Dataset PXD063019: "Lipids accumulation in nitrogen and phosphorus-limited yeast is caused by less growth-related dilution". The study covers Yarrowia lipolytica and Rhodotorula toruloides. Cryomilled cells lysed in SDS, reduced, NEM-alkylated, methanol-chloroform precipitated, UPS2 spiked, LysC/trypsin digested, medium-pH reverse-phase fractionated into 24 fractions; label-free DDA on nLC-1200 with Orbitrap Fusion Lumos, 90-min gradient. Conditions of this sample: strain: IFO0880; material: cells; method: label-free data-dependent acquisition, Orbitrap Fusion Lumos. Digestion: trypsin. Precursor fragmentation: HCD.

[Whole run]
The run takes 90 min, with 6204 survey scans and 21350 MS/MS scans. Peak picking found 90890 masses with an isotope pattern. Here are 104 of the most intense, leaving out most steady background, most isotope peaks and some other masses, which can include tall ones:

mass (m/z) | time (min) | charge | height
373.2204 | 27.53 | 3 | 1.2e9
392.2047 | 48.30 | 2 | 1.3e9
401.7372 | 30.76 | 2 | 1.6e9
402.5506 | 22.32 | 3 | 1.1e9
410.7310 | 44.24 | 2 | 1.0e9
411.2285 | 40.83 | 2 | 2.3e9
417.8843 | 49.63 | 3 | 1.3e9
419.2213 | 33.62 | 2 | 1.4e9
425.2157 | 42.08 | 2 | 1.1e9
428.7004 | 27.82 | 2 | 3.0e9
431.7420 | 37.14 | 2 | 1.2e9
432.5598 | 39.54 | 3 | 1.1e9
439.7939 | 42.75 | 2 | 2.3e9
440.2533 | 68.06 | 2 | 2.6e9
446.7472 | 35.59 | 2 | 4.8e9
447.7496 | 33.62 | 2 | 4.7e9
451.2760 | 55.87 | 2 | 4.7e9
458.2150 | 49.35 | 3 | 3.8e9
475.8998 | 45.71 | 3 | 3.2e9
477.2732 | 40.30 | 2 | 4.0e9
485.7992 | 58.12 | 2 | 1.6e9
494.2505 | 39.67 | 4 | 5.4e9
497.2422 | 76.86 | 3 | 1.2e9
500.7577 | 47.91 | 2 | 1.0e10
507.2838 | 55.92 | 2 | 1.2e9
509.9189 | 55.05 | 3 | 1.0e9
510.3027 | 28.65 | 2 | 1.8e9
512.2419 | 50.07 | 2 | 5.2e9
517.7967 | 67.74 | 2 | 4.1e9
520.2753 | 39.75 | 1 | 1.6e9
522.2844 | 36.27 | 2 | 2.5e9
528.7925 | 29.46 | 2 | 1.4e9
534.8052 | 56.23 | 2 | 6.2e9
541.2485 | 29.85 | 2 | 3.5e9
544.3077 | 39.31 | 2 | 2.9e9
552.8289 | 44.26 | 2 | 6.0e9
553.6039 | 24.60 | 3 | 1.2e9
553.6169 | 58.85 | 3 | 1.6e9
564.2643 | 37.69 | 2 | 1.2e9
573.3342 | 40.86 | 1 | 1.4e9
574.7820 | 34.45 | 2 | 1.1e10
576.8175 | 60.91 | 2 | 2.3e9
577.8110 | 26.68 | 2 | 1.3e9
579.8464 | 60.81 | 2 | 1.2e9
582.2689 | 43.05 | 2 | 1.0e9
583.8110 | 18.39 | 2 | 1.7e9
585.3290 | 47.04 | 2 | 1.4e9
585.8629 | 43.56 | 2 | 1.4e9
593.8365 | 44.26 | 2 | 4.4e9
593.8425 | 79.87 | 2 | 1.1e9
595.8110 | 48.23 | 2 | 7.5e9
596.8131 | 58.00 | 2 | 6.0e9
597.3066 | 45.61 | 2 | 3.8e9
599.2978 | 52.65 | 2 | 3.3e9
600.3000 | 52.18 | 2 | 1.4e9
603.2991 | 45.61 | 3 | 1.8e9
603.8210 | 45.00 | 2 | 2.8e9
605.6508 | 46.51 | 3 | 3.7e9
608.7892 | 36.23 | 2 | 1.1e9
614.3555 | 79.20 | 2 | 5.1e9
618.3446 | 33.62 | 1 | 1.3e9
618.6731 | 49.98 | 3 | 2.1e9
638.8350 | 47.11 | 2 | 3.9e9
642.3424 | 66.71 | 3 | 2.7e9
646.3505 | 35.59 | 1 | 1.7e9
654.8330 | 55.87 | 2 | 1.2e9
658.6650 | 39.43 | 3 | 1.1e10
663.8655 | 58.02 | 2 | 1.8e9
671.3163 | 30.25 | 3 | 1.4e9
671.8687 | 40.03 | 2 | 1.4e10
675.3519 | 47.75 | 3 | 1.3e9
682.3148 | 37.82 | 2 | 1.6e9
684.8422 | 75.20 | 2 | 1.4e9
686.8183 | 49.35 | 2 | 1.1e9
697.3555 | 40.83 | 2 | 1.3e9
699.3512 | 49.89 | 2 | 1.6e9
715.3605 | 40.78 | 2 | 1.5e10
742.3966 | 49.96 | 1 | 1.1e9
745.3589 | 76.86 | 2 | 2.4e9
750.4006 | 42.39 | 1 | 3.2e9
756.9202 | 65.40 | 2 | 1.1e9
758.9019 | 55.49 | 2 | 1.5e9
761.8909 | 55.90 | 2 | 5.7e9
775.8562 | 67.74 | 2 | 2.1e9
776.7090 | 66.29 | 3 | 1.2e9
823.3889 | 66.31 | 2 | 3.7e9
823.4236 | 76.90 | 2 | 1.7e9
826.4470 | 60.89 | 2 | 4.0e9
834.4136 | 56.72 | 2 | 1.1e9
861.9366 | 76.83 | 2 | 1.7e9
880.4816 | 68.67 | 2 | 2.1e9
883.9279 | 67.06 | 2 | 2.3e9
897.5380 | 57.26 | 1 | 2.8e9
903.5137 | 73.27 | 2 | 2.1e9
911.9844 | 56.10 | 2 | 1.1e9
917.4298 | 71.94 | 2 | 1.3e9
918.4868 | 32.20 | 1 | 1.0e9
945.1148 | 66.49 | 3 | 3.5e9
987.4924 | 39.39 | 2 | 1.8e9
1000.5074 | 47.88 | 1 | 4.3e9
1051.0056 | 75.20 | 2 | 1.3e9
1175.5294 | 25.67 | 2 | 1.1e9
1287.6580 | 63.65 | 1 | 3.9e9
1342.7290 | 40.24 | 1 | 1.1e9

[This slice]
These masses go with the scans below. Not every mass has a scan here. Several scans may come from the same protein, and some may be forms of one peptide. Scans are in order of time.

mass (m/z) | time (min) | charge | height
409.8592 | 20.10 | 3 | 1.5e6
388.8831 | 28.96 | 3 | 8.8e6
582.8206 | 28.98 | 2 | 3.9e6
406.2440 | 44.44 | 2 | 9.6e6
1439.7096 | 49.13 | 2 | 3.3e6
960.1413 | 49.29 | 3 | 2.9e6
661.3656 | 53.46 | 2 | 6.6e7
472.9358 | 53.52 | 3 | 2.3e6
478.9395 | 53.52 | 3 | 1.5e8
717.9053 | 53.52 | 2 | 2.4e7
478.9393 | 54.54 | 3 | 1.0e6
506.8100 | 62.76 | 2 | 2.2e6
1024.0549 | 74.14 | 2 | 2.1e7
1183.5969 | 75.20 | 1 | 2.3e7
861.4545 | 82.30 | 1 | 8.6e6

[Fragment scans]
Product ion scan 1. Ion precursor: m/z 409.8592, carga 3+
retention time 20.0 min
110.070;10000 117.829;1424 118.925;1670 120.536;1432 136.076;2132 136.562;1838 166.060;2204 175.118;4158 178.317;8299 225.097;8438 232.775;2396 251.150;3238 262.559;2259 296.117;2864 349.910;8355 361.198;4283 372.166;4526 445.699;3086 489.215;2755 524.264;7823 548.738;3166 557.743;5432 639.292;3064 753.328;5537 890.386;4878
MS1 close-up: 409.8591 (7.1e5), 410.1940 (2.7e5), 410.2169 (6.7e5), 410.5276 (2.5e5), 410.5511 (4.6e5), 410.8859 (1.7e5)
Possible sequences:
- IHSHNDYWR, 0.99
Annotated peaks:
110.070,immonium H
136.076,immonium Y
175.118,y1
225.097,int. HS
251.150,b2
361.198,y2
372.166,y8+++
445.699,y6++
489.215,y7++
524.264,y3
548.738,y8-H2O++
557.743,y8++
639.292,y4
753.328,y5
890.386,y6

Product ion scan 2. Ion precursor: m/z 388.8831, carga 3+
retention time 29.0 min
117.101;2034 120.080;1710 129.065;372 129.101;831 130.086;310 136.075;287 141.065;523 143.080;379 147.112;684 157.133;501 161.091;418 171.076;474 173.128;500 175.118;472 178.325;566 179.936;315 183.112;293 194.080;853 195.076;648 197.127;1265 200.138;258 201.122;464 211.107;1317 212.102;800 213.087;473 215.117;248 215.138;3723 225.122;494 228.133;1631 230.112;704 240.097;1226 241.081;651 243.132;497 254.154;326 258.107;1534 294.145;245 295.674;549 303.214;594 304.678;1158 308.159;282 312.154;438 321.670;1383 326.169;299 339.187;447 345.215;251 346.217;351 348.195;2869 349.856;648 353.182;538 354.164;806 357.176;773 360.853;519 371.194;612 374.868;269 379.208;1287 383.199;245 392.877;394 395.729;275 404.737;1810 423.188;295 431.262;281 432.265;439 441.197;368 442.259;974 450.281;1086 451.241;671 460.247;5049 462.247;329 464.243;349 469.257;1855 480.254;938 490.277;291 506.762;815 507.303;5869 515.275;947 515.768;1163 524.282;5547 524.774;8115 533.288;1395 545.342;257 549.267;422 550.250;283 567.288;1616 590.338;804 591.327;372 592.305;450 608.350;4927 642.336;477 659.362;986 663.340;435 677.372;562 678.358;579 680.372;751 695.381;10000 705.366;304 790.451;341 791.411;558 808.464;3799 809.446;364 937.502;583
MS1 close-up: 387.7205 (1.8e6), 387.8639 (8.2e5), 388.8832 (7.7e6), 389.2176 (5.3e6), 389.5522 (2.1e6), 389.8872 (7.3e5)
Possible sequences:
- VQELSTGFRK, 0.99
Annotated peaks:
120.080,immonium F
129.101,y1-H2O
130.086,y1-NH3
147.112,y1
173.128,int. LS-CO
183.112,int. LS-H2O
200.138,a2
201.122,int. LS
211.107,b2-NH3
215.138,int. EL-CO
225.122,int. EL-H2O
228.133,b2
230.112,int. QE-CO
240.097,int. QE-H2O
243.132,int. EL
254.154,y4++
258.107,int. QE
295.674,y5-H2O++
303.214,y2
304.678,y5++
339.187,y6-H2O++
348.195,y6++
353.182,int. QEL-H2O
357.176,b3
371.194,int. QEL
395.729,y7-H2O++
404.737,y7++
450.281,y3
460.247,y8-H2O++
462.247,int. TGFR
469.257,y8++
490.277,y4-NH3
507.303,y4
524.282,y9-H2O++
524.774,y9-NH3++
533.288,y9++
590.338,y5-H2O
591.327,y5-NH3
608.350,y5
677.372,y6-H2O
678.358,y6-NH3
695.381,y6
790.451,y7-H2O
808.464,y7
937.502,y8

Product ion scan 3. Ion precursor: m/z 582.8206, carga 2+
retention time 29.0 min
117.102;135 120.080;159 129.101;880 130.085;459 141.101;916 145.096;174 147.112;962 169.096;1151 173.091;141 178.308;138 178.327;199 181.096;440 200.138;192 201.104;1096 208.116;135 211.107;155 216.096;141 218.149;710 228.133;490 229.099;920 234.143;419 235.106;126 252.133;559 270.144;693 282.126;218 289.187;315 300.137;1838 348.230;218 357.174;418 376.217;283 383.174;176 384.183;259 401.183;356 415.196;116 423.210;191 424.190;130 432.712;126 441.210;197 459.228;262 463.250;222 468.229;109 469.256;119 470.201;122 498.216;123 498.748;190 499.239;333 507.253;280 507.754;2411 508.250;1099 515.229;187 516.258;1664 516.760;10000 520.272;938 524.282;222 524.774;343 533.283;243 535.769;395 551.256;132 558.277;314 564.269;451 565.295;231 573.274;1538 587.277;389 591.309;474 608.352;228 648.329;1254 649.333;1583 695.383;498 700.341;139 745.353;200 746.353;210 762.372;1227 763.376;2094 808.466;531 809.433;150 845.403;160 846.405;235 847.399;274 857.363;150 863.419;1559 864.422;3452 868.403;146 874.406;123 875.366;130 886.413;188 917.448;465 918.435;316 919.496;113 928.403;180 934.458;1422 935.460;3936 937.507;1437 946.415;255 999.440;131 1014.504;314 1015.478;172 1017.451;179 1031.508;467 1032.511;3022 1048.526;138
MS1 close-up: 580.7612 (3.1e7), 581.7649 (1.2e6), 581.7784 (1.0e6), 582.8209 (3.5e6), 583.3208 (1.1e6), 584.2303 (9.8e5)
The same neutral mass as scan 2, at another charge and at about the same time. The peaks in common include scan 2's b3, y1, y5, y6, y7, y8, y8++ and y9++.
Possible sequences:
- VQELSTGFRK, 0.90
Annotated peaks:
120.080,immonium F
129.101,y1-H2O
130.085,y1-NH3
147.112,y1
200.138,a2
211.107,b2-NH3
228.133,b2
357.174,b3
469.256,y8++
524.282,y9-H2O++
524.774,y9-NH3++
533.283,y9++
608.352,y5
695.383,y6
808.466,y7
845.403,b8-NH3
919.496,y8-H2O
937.507,y8
1048.526,y9-NH3

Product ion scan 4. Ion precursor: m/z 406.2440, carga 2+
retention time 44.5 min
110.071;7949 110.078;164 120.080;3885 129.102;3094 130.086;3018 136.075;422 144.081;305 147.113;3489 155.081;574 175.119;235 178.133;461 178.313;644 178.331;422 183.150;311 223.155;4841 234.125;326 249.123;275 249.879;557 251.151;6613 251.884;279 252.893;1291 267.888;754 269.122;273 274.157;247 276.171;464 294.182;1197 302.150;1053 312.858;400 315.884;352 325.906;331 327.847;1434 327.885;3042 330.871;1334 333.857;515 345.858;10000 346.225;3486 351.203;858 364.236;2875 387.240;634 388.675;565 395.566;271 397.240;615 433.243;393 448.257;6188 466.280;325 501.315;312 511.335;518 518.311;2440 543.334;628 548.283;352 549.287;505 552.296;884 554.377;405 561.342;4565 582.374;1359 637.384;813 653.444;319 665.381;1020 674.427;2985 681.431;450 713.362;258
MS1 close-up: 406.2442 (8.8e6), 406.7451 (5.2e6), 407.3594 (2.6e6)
Possible sequences:
- HLLPGFK, 0.99
Annotated peaks:
110.071,immonium H
120.080,immonium F
129.102,y1-H2O
130.086,y1-NH3
147.113,y1
155.081,int. PG
223.155,a2
251.151,b2
276.171,y2-H2O
294.182,y2
302.150,int. PGF
346.225,b3-H2O
351.203,y3
364.236,b3
397.240,prec-H2O++
448.257,y4
518.311,b5
561.342,y5
637.384,a6
665.381,b6
674.427,y6

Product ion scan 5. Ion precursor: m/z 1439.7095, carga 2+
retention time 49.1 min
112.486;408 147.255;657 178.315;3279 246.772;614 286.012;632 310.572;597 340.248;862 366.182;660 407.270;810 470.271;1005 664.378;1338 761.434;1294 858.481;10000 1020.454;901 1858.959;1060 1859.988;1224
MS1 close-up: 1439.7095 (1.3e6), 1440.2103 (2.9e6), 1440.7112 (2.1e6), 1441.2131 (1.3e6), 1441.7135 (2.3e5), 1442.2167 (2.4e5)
Possible sequences:
- TNSSSSAGGLASPGLATGTSSSAAPPPPPPTR, 0.60
Annotated peaks:
470.271,y4
664.378,y6
761.434,y7
858.481,y8
1020.454,b12
1858.959,y20

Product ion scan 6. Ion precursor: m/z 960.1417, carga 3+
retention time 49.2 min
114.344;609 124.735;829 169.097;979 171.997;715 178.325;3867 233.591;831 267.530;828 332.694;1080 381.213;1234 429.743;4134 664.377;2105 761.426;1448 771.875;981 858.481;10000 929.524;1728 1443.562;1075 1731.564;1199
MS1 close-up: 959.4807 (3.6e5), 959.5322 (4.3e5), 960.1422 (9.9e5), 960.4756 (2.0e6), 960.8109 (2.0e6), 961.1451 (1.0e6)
Possible sequences:
- TNSSSSAGGLASPGLATGTSSSAAPPPPPPTR, 0.60
Annotated peaks:
169.097,int. AP
332.694,y6++
381.213,y7++
429.743,y8++
664.377,y6
761.426,y7
858.481,y8
929.524,y9

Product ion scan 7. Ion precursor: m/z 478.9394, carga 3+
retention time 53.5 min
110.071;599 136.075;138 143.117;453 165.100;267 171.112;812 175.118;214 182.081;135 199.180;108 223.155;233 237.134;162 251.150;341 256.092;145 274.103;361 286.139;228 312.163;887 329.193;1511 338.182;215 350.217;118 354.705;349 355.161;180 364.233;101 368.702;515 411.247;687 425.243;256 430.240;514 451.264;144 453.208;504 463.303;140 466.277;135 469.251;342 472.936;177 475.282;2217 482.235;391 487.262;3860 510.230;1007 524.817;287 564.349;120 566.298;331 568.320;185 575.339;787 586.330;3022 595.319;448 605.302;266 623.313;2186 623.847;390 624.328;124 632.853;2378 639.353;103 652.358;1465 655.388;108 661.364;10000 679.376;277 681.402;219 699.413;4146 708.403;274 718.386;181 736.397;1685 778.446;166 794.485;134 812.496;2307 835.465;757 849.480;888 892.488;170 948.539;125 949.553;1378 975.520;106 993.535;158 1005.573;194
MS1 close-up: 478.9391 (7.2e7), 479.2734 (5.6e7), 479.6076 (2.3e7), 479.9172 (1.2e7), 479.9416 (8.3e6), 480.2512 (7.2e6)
Possible sequences:
- LGDTVHILVGTPGR, 0.99
Annotated peaks:
110.071,immonium H
143.117,a2
165.100,y3++
171.112,b2
175.118,y1
223.155,int. HI-CO
237.134,int. VH
251.150,int. HI
256.092,int. GDT-H2O
274.103,int. GDT
286.139,b3
312.163,b6++
329.193,y3
338.182,int. TVH
350.217,int. VHI
364.233,int. HIL
368.702,b7++
425.243,b8++
430.240,y4
451.264,int. TVHI
453.208,int. DTVH
463.303,int. VHIL
466.277,y9-H2O++
469.251,y5-H2O
472.936,prec-H2O+++
475.282,y9++
487.262,y5
524.817,y10++
568.320,y6-H2O
575.339,y11++
586.330,y6
595.319,a6
605.302,b6-H2O
623.313,b6
623.847,y12-H2O++
632.853,y12++
652.358,y13-H2O++
661.364,y13++
681.402,y7-H2O
699.413,y7
708.403,a7
718.386,b7-H2O
736.397,b7
794.485,y8-H2O
812.496,y8
849.480,b8
949.553,y9
1005.573,b10

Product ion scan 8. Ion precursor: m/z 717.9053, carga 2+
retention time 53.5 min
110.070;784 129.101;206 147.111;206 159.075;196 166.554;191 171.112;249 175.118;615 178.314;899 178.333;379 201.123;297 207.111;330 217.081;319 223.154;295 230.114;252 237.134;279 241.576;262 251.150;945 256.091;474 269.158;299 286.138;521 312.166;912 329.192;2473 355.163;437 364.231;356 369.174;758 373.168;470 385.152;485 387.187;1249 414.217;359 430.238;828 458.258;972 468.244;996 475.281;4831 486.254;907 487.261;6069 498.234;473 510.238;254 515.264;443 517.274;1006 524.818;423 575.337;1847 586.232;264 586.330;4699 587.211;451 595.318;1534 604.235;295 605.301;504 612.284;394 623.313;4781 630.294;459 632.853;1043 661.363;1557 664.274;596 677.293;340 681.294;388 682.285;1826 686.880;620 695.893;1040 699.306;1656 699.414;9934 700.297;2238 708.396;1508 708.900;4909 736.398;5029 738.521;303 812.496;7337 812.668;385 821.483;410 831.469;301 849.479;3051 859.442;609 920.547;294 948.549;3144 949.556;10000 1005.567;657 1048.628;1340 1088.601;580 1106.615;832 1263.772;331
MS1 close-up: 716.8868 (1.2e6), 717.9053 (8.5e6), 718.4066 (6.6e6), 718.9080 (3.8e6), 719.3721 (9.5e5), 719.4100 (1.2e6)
Same neutral mass as scan 7, at another charge and at about the same time. Recurring here: that scan's y7, y8, y9, y9++, y10++, y11++, y12++ and y13++.
Possible sequences:
- LGDTVHILVGTPGR, 0.99
Annotated peaks:
110.070,immonium H
159.075,int. GT
171.112,b2
175.118,y1
201.123,int. TV
217.081,int. DT
223.154,int. HI-CO
237.134,int. VH
251.150,int. HI
286.138,b3
312.166,y3-NH3
329.192,y3
364.231,int. HIL
369.174,b4-H2O
373.168,int. GDTV
387.187,b4
430.238,y4
458.258,a5
468.244,b5-H2O
475.281,y9++
486.254,b5
487.261,y5
524.818,y10++
575.337,y11++
586.330,y6
595.318,a6
605.301,b6-H2O
623.313,b6
632.853,y12++
661.363,y13++
699.414,y7
708.900,prec-H2O++
736.398,b7
812.496,y8
821.483,a8
831.469,b8-H2O
849.479,b8
948.549,b9
949.556,y9
1005.567,b10
1048.628,y10
1088.601,b11-H2O
1106.615,b11

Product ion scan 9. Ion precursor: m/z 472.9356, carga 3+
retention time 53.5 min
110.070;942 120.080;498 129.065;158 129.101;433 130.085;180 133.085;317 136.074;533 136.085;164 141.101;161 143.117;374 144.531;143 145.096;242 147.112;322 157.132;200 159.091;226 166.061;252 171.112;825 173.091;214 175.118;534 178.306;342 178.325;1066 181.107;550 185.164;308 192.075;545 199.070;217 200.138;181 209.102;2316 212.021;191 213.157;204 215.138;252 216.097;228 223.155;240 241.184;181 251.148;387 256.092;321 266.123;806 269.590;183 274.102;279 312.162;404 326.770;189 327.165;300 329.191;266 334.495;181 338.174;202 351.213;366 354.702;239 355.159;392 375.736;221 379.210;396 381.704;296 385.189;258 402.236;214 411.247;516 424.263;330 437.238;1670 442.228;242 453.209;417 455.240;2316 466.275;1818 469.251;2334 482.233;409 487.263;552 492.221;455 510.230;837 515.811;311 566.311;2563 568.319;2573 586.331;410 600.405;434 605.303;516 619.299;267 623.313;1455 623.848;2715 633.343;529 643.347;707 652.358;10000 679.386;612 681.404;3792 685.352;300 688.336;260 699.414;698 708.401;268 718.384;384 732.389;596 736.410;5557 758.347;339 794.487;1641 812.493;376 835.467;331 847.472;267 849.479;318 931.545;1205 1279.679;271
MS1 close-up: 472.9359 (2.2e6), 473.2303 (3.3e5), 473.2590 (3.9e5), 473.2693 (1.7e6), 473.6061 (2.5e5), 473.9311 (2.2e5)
Possible sequences: none found

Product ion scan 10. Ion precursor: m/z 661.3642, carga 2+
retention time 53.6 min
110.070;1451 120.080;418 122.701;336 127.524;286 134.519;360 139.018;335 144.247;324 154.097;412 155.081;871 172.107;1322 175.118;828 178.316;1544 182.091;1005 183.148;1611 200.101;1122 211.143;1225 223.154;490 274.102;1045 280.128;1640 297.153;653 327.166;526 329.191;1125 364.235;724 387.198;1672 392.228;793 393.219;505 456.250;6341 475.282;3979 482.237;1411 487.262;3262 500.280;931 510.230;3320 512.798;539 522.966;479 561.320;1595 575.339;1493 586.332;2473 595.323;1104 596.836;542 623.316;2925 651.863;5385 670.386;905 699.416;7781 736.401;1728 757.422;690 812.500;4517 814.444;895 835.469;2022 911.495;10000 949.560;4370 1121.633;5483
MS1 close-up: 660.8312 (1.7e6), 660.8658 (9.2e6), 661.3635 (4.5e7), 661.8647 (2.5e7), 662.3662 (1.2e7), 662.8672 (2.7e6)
Compared with scan 8, this peptide measures about 113.08 Da lighter. Recurring here: that scan's y3, y5, y6, y7, y8, y9, y9++ and y11++. Moved by the same mass: that scan's b4 to 274.102 (b3 here), b6 to 510.230 (b5 here), b7 to 623.316 (b6 here), b8 to 736.401 (b7 here), b9 to 835.469 (b8 here).
Possible sequences:
- GDTVHILVGTPGR, 0.99
Annotated peaks:
110.070,immonium H
155.081,int. PG
175.118,y1
274.102,b3
329.191,y3
364.235,int. HIL
475.282,y9++
482.237,a5
487.262,y5
510.230,b5
575.339,y11++
586.332,y6
595.323,a6
623.316,b6
699.416,y7
736.401,b7
812.500,y8
835.469,b8
949.560,y9

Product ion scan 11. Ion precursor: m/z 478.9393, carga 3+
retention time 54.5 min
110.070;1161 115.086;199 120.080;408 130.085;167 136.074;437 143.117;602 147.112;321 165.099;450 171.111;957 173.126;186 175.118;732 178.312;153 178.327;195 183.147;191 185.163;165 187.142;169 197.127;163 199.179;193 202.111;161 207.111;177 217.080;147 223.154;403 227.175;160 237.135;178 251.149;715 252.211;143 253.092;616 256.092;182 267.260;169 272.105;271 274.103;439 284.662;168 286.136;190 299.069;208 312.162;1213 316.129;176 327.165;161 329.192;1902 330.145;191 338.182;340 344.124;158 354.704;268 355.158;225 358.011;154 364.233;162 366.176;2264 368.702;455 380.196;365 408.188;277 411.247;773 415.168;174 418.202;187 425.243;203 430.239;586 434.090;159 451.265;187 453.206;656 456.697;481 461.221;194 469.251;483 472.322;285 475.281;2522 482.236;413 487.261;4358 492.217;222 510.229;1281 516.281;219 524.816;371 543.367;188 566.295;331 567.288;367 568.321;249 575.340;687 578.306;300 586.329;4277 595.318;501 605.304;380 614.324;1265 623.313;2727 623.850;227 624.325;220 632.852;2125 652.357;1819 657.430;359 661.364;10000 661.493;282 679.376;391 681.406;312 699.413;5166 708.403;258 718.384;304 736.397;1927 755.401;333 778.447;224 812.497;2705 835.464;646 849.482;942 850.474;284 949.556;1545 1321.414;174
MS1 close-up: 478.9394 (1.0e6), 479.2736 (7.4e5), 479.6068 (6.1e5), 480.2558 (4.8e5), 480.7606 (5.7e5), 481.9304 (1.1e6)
Same neutral mass as scan 8, at another charge. Recurring here: scan 8's y7, y8, y9, y9++, y10++, y11++, y12++ and y13++.
Possible sequences:
- LGDTVHILVGTPGR, 0.99
Annotated peaks:
110.070,immonium H
143.117,a2
165.099,y3++
171.111,b2
175.118,y1
199.179,int. IL-CO
207.111,y4-NH3++
217.080,int. DT
223.154,int. HI-CO
227.175,int. IL
237.135,int. VH
251.149,int. HI
256.092,int. GDT-H2O
274.103,int. GDT
284.662,y6-H2O++
286.136,b3
312.162,b6++
329.192,y3
338.182,int. TVH
364.233,int. HIL
368.702,b7++
425.243,b8++
430.239,y4
451.265,int. TVHI
453.206,int. DTVH
469.251,y5-H2O
475.281,y9++
487.261,y5
524.816,y10++
568.321,y6-H2O
575.340,y11++
586.329,y6
595.318,a6
605.304,b6-H2O
623.313,b6
623.850,y12-H2O++
632.852,y12++
652.357,y13-H2O++
661.364,y13++
681.406,y7-H2O
699.413,y7
708.403,a7
718.384,b7-H2O
736.397,b7
812.497,y8
849.482,b8
949.556,y9

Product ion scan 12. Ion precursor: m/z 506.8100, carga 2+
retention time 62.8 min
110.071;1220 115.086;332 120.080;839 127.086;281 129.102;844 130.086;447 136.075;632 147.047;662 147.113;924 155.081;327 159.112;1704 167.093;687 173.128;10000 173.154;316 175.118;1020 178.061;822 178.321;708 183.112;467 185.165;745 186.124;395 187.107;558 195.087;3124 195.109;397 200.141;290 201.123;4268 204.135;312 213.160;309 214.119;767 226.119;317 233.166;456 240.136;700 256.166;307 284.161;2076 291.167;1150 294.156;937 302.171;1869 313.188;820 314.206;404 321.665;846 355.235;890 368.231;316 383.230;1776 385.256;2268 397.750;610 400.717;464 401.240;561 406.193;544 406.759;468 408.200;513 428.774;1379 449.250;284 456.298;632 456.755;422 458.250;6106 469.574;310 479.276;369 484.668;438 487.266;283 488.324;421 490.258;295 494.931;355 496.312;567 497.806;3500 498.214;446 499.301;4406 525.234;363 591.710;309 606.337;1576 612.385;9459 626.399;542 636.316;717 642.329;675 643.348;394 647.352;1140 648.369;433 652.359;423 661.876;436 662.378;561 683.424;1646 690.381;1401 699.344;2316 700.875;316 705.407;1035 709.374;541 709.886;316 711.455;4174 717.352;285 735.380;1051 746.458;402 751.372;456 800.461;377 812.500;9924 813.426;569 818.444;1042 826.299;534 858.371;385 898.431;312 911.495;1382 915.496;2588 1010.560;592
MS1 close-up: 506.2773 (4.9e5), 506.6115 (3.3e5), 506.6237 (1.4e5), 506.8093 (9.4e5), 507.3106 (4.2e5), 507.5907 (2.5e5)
Possible sequences:
- SLTVLNPLR, 0.99
Annotated peaks:
173.128,a2
175.118,y1
183.112,b2-H2O
185.165,int. VL-CO
201.123,b2
213.160,int. VL
284.161,b3-H2O
302.171,b3
314.206,int. LTV
368.231,y3-NH3
383.230,b4-H2O
385.256,y3
397.750,y7-H2O++
401.240,b4
406.759,y7++
496.312,b5-H2O
497.806,prec-H2O++
499.301,y4
612.385,y5
711.455,y6
812.500,y7

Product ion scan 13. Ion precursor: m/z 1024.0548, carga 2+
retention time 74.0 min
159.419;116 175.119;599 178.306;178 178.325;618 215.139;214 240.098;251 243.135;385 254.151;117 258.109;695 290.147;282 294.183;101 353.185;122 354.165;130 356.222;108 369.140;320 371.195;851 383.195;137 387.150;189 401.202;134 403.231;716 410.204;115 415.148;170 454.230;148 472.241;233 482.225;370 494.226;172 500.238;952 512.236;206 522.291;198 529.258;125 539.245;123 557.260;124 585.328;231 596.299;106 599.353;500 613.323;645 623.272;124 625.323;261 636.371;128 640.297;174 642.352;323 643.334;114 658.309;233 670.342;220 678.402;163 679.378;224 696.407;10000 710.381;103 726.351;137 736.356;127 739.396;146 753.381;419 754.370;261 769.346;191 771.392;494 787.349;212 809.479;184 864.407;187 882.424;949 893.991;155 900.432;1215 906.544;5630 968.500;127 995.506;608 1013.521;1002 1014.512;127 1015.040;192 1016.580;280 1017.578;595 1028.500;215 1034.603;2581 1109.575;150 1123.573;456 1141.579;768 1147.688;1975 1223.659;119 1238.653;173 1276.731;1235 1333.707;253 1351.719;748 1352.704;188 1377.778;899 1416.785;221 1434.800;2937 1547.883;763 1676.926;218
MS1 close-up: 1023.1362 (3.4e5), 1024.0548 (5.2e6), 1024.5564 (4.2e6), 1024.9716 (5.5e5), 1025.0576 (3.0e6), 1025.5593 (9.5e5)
Possible sequences:
- IEQELGTEIQPIPPVIDR, 0.99
Annotated peaks:
175.119,y1
215.139,a2
240.098,int. EQ-H2O
243.135,b2
258.109,int. EQ
290.147,y2
294.183,int. PPV
353.185,b3-H2O
354.165,b3-NH3
369.140,int. EQE-H2O
371.195,b3
387.150,int. EQE
401.202,int. ELGT
403.231,y3
472.241,a4
482.225,b4-H2O
500.238,b4
522.291,int. PPVID
585.328,a5
596.299,b5-NH3
599.353,y5
613.323,b5
642.352,a6
670.342,b6
678.402,y6-H2O
679.378,y6-NH3
696.407,y6
753.381,b7-H2O
754.370,b7-NH3
771.392,b7
882.424,b8-H2O
893.991,y16-H2O++
900.432,b8
906.544,y8
995.506,b9-H2O
1013.521,b9
1017.578,y9-NH3
1034.603,y9
1123.573,b10-H2O
1141.579,b10
1147.688,y10
1276.731,y11
1333.707,b12-H2O
1351.719,b12
1377.778,y12
1416.785,y13-H2O
1434.800,y13
1547.883,y14
1676.926,y15

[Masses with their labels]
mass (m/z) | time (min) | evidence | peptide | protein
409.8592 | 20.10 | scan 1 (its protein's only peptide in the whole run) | IHSHNDYWR | Altered inheritance of mitochondria protein 6 (A0A061BMG4) (rests on one peptide)
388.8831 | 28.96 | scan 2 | VQELSTGFRK | BY PROTMAP: gi|472582360|gb|EMS20052.1| syntaxin 16 [Rhodosporidium toruloides NP11] gi|647400264|emb|CDR45574.1| RHTO0S11e02124g1_1 [Rhodosporidium toruloides] (A0A0K3C7S0)
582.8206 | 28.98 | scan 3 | VQELSTGFRK | BY PROTMAP: gi|472582360|gb|EMS20052.1| syntaxin 16 [Rhodosporidium toruloides NP11] gi|647400264|emb|CDR45574.1| RHTO0S11e02124g1_1 [Rhodosporidium toruloides] (A0A0K3C7S0)
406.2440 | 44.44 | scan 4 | HLLPGFK | BY PROTMAP: gi|472582360|gb|EMS20052.1| syntaxin 16 [Rhodosporidium toruloides NP11] gi|647400264|emb|CDR45574.1| RHTO0S11e02124g1_1 [Rhodosporidium toruloides] (A0A0K3C7S0)
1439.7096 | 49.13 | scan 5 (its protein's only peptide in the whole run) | TNSSSSAGGLASPGLATGTSSSAAPPPPPPTR (uncertain) | BY PROTMAP: gi|647395232|emb|CDR36495.1| RHTO0S02e02938g1_1 [Rhodosporidium toruloides] (A0A0K3CVV4), if the peptide is right (rests on one peptide)
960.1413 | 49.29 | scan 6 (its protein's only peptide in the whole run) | TNSSSSAGGLASPGLATGTSSSAAPPPPPPTR (uncertain) | BY PROTMAP: gi|647395232|emb|CDR36495.1| RHTO0S02e02938g1_1 [Rhodosporidium toruloides] (A0A0K3CVV4), if the peptide is right (rests on one peptide)
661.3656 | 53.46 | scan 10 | GDTVHILVGTPGR | RNA helicase (A0A0K3CR90)
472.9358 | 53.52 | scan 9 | not assigned | -
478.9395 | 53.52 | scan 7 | LGDTVHILVGTPGR | RNA helicase (A0A0K3CR90)
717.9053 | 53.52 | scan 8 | LGDTVHILVGTPGR | RNA helicase (A0A0K3CR90)
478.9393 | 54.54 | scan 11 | LGDTVHILVGTPGR | RNA helicase (A0A0K3CR90)
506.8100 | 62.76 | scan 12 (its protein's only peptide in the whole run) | SLTVLNPLR | Protein YIP (A0A061B3A1) (rests on one peptide)
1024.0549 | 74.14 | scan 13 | IEQELGTEIQPIPPVIDR | RNA helicase (A0A0K3CR90)
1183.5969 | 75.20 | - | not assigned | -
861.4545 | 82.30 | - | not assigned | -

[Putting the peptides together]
- Scans 2, 3 and 4: 2 peptides of BY PROTMAP: gi|472582360|gb|EMS20052.1| syntaxin 16 [Rhodosporidium toruloides NP11] gi|647400264|emb|CDR45574.1| RHTO0S11e02124g1_1 [Rhodosporidium toruloides] (FGENESH: predicted gene_3.76, A0A0K3C7S0). These scans cover residues 126-132 and 201-210 of its 450 residues.
- Scans 7, 8, 10, 11 and 13: 3 peptides of RNA helicase (FGENESH: predicted gene_18.30, A0A0K3CR90). These scans cover residues 157-170 and 394-411 of its 557 residues.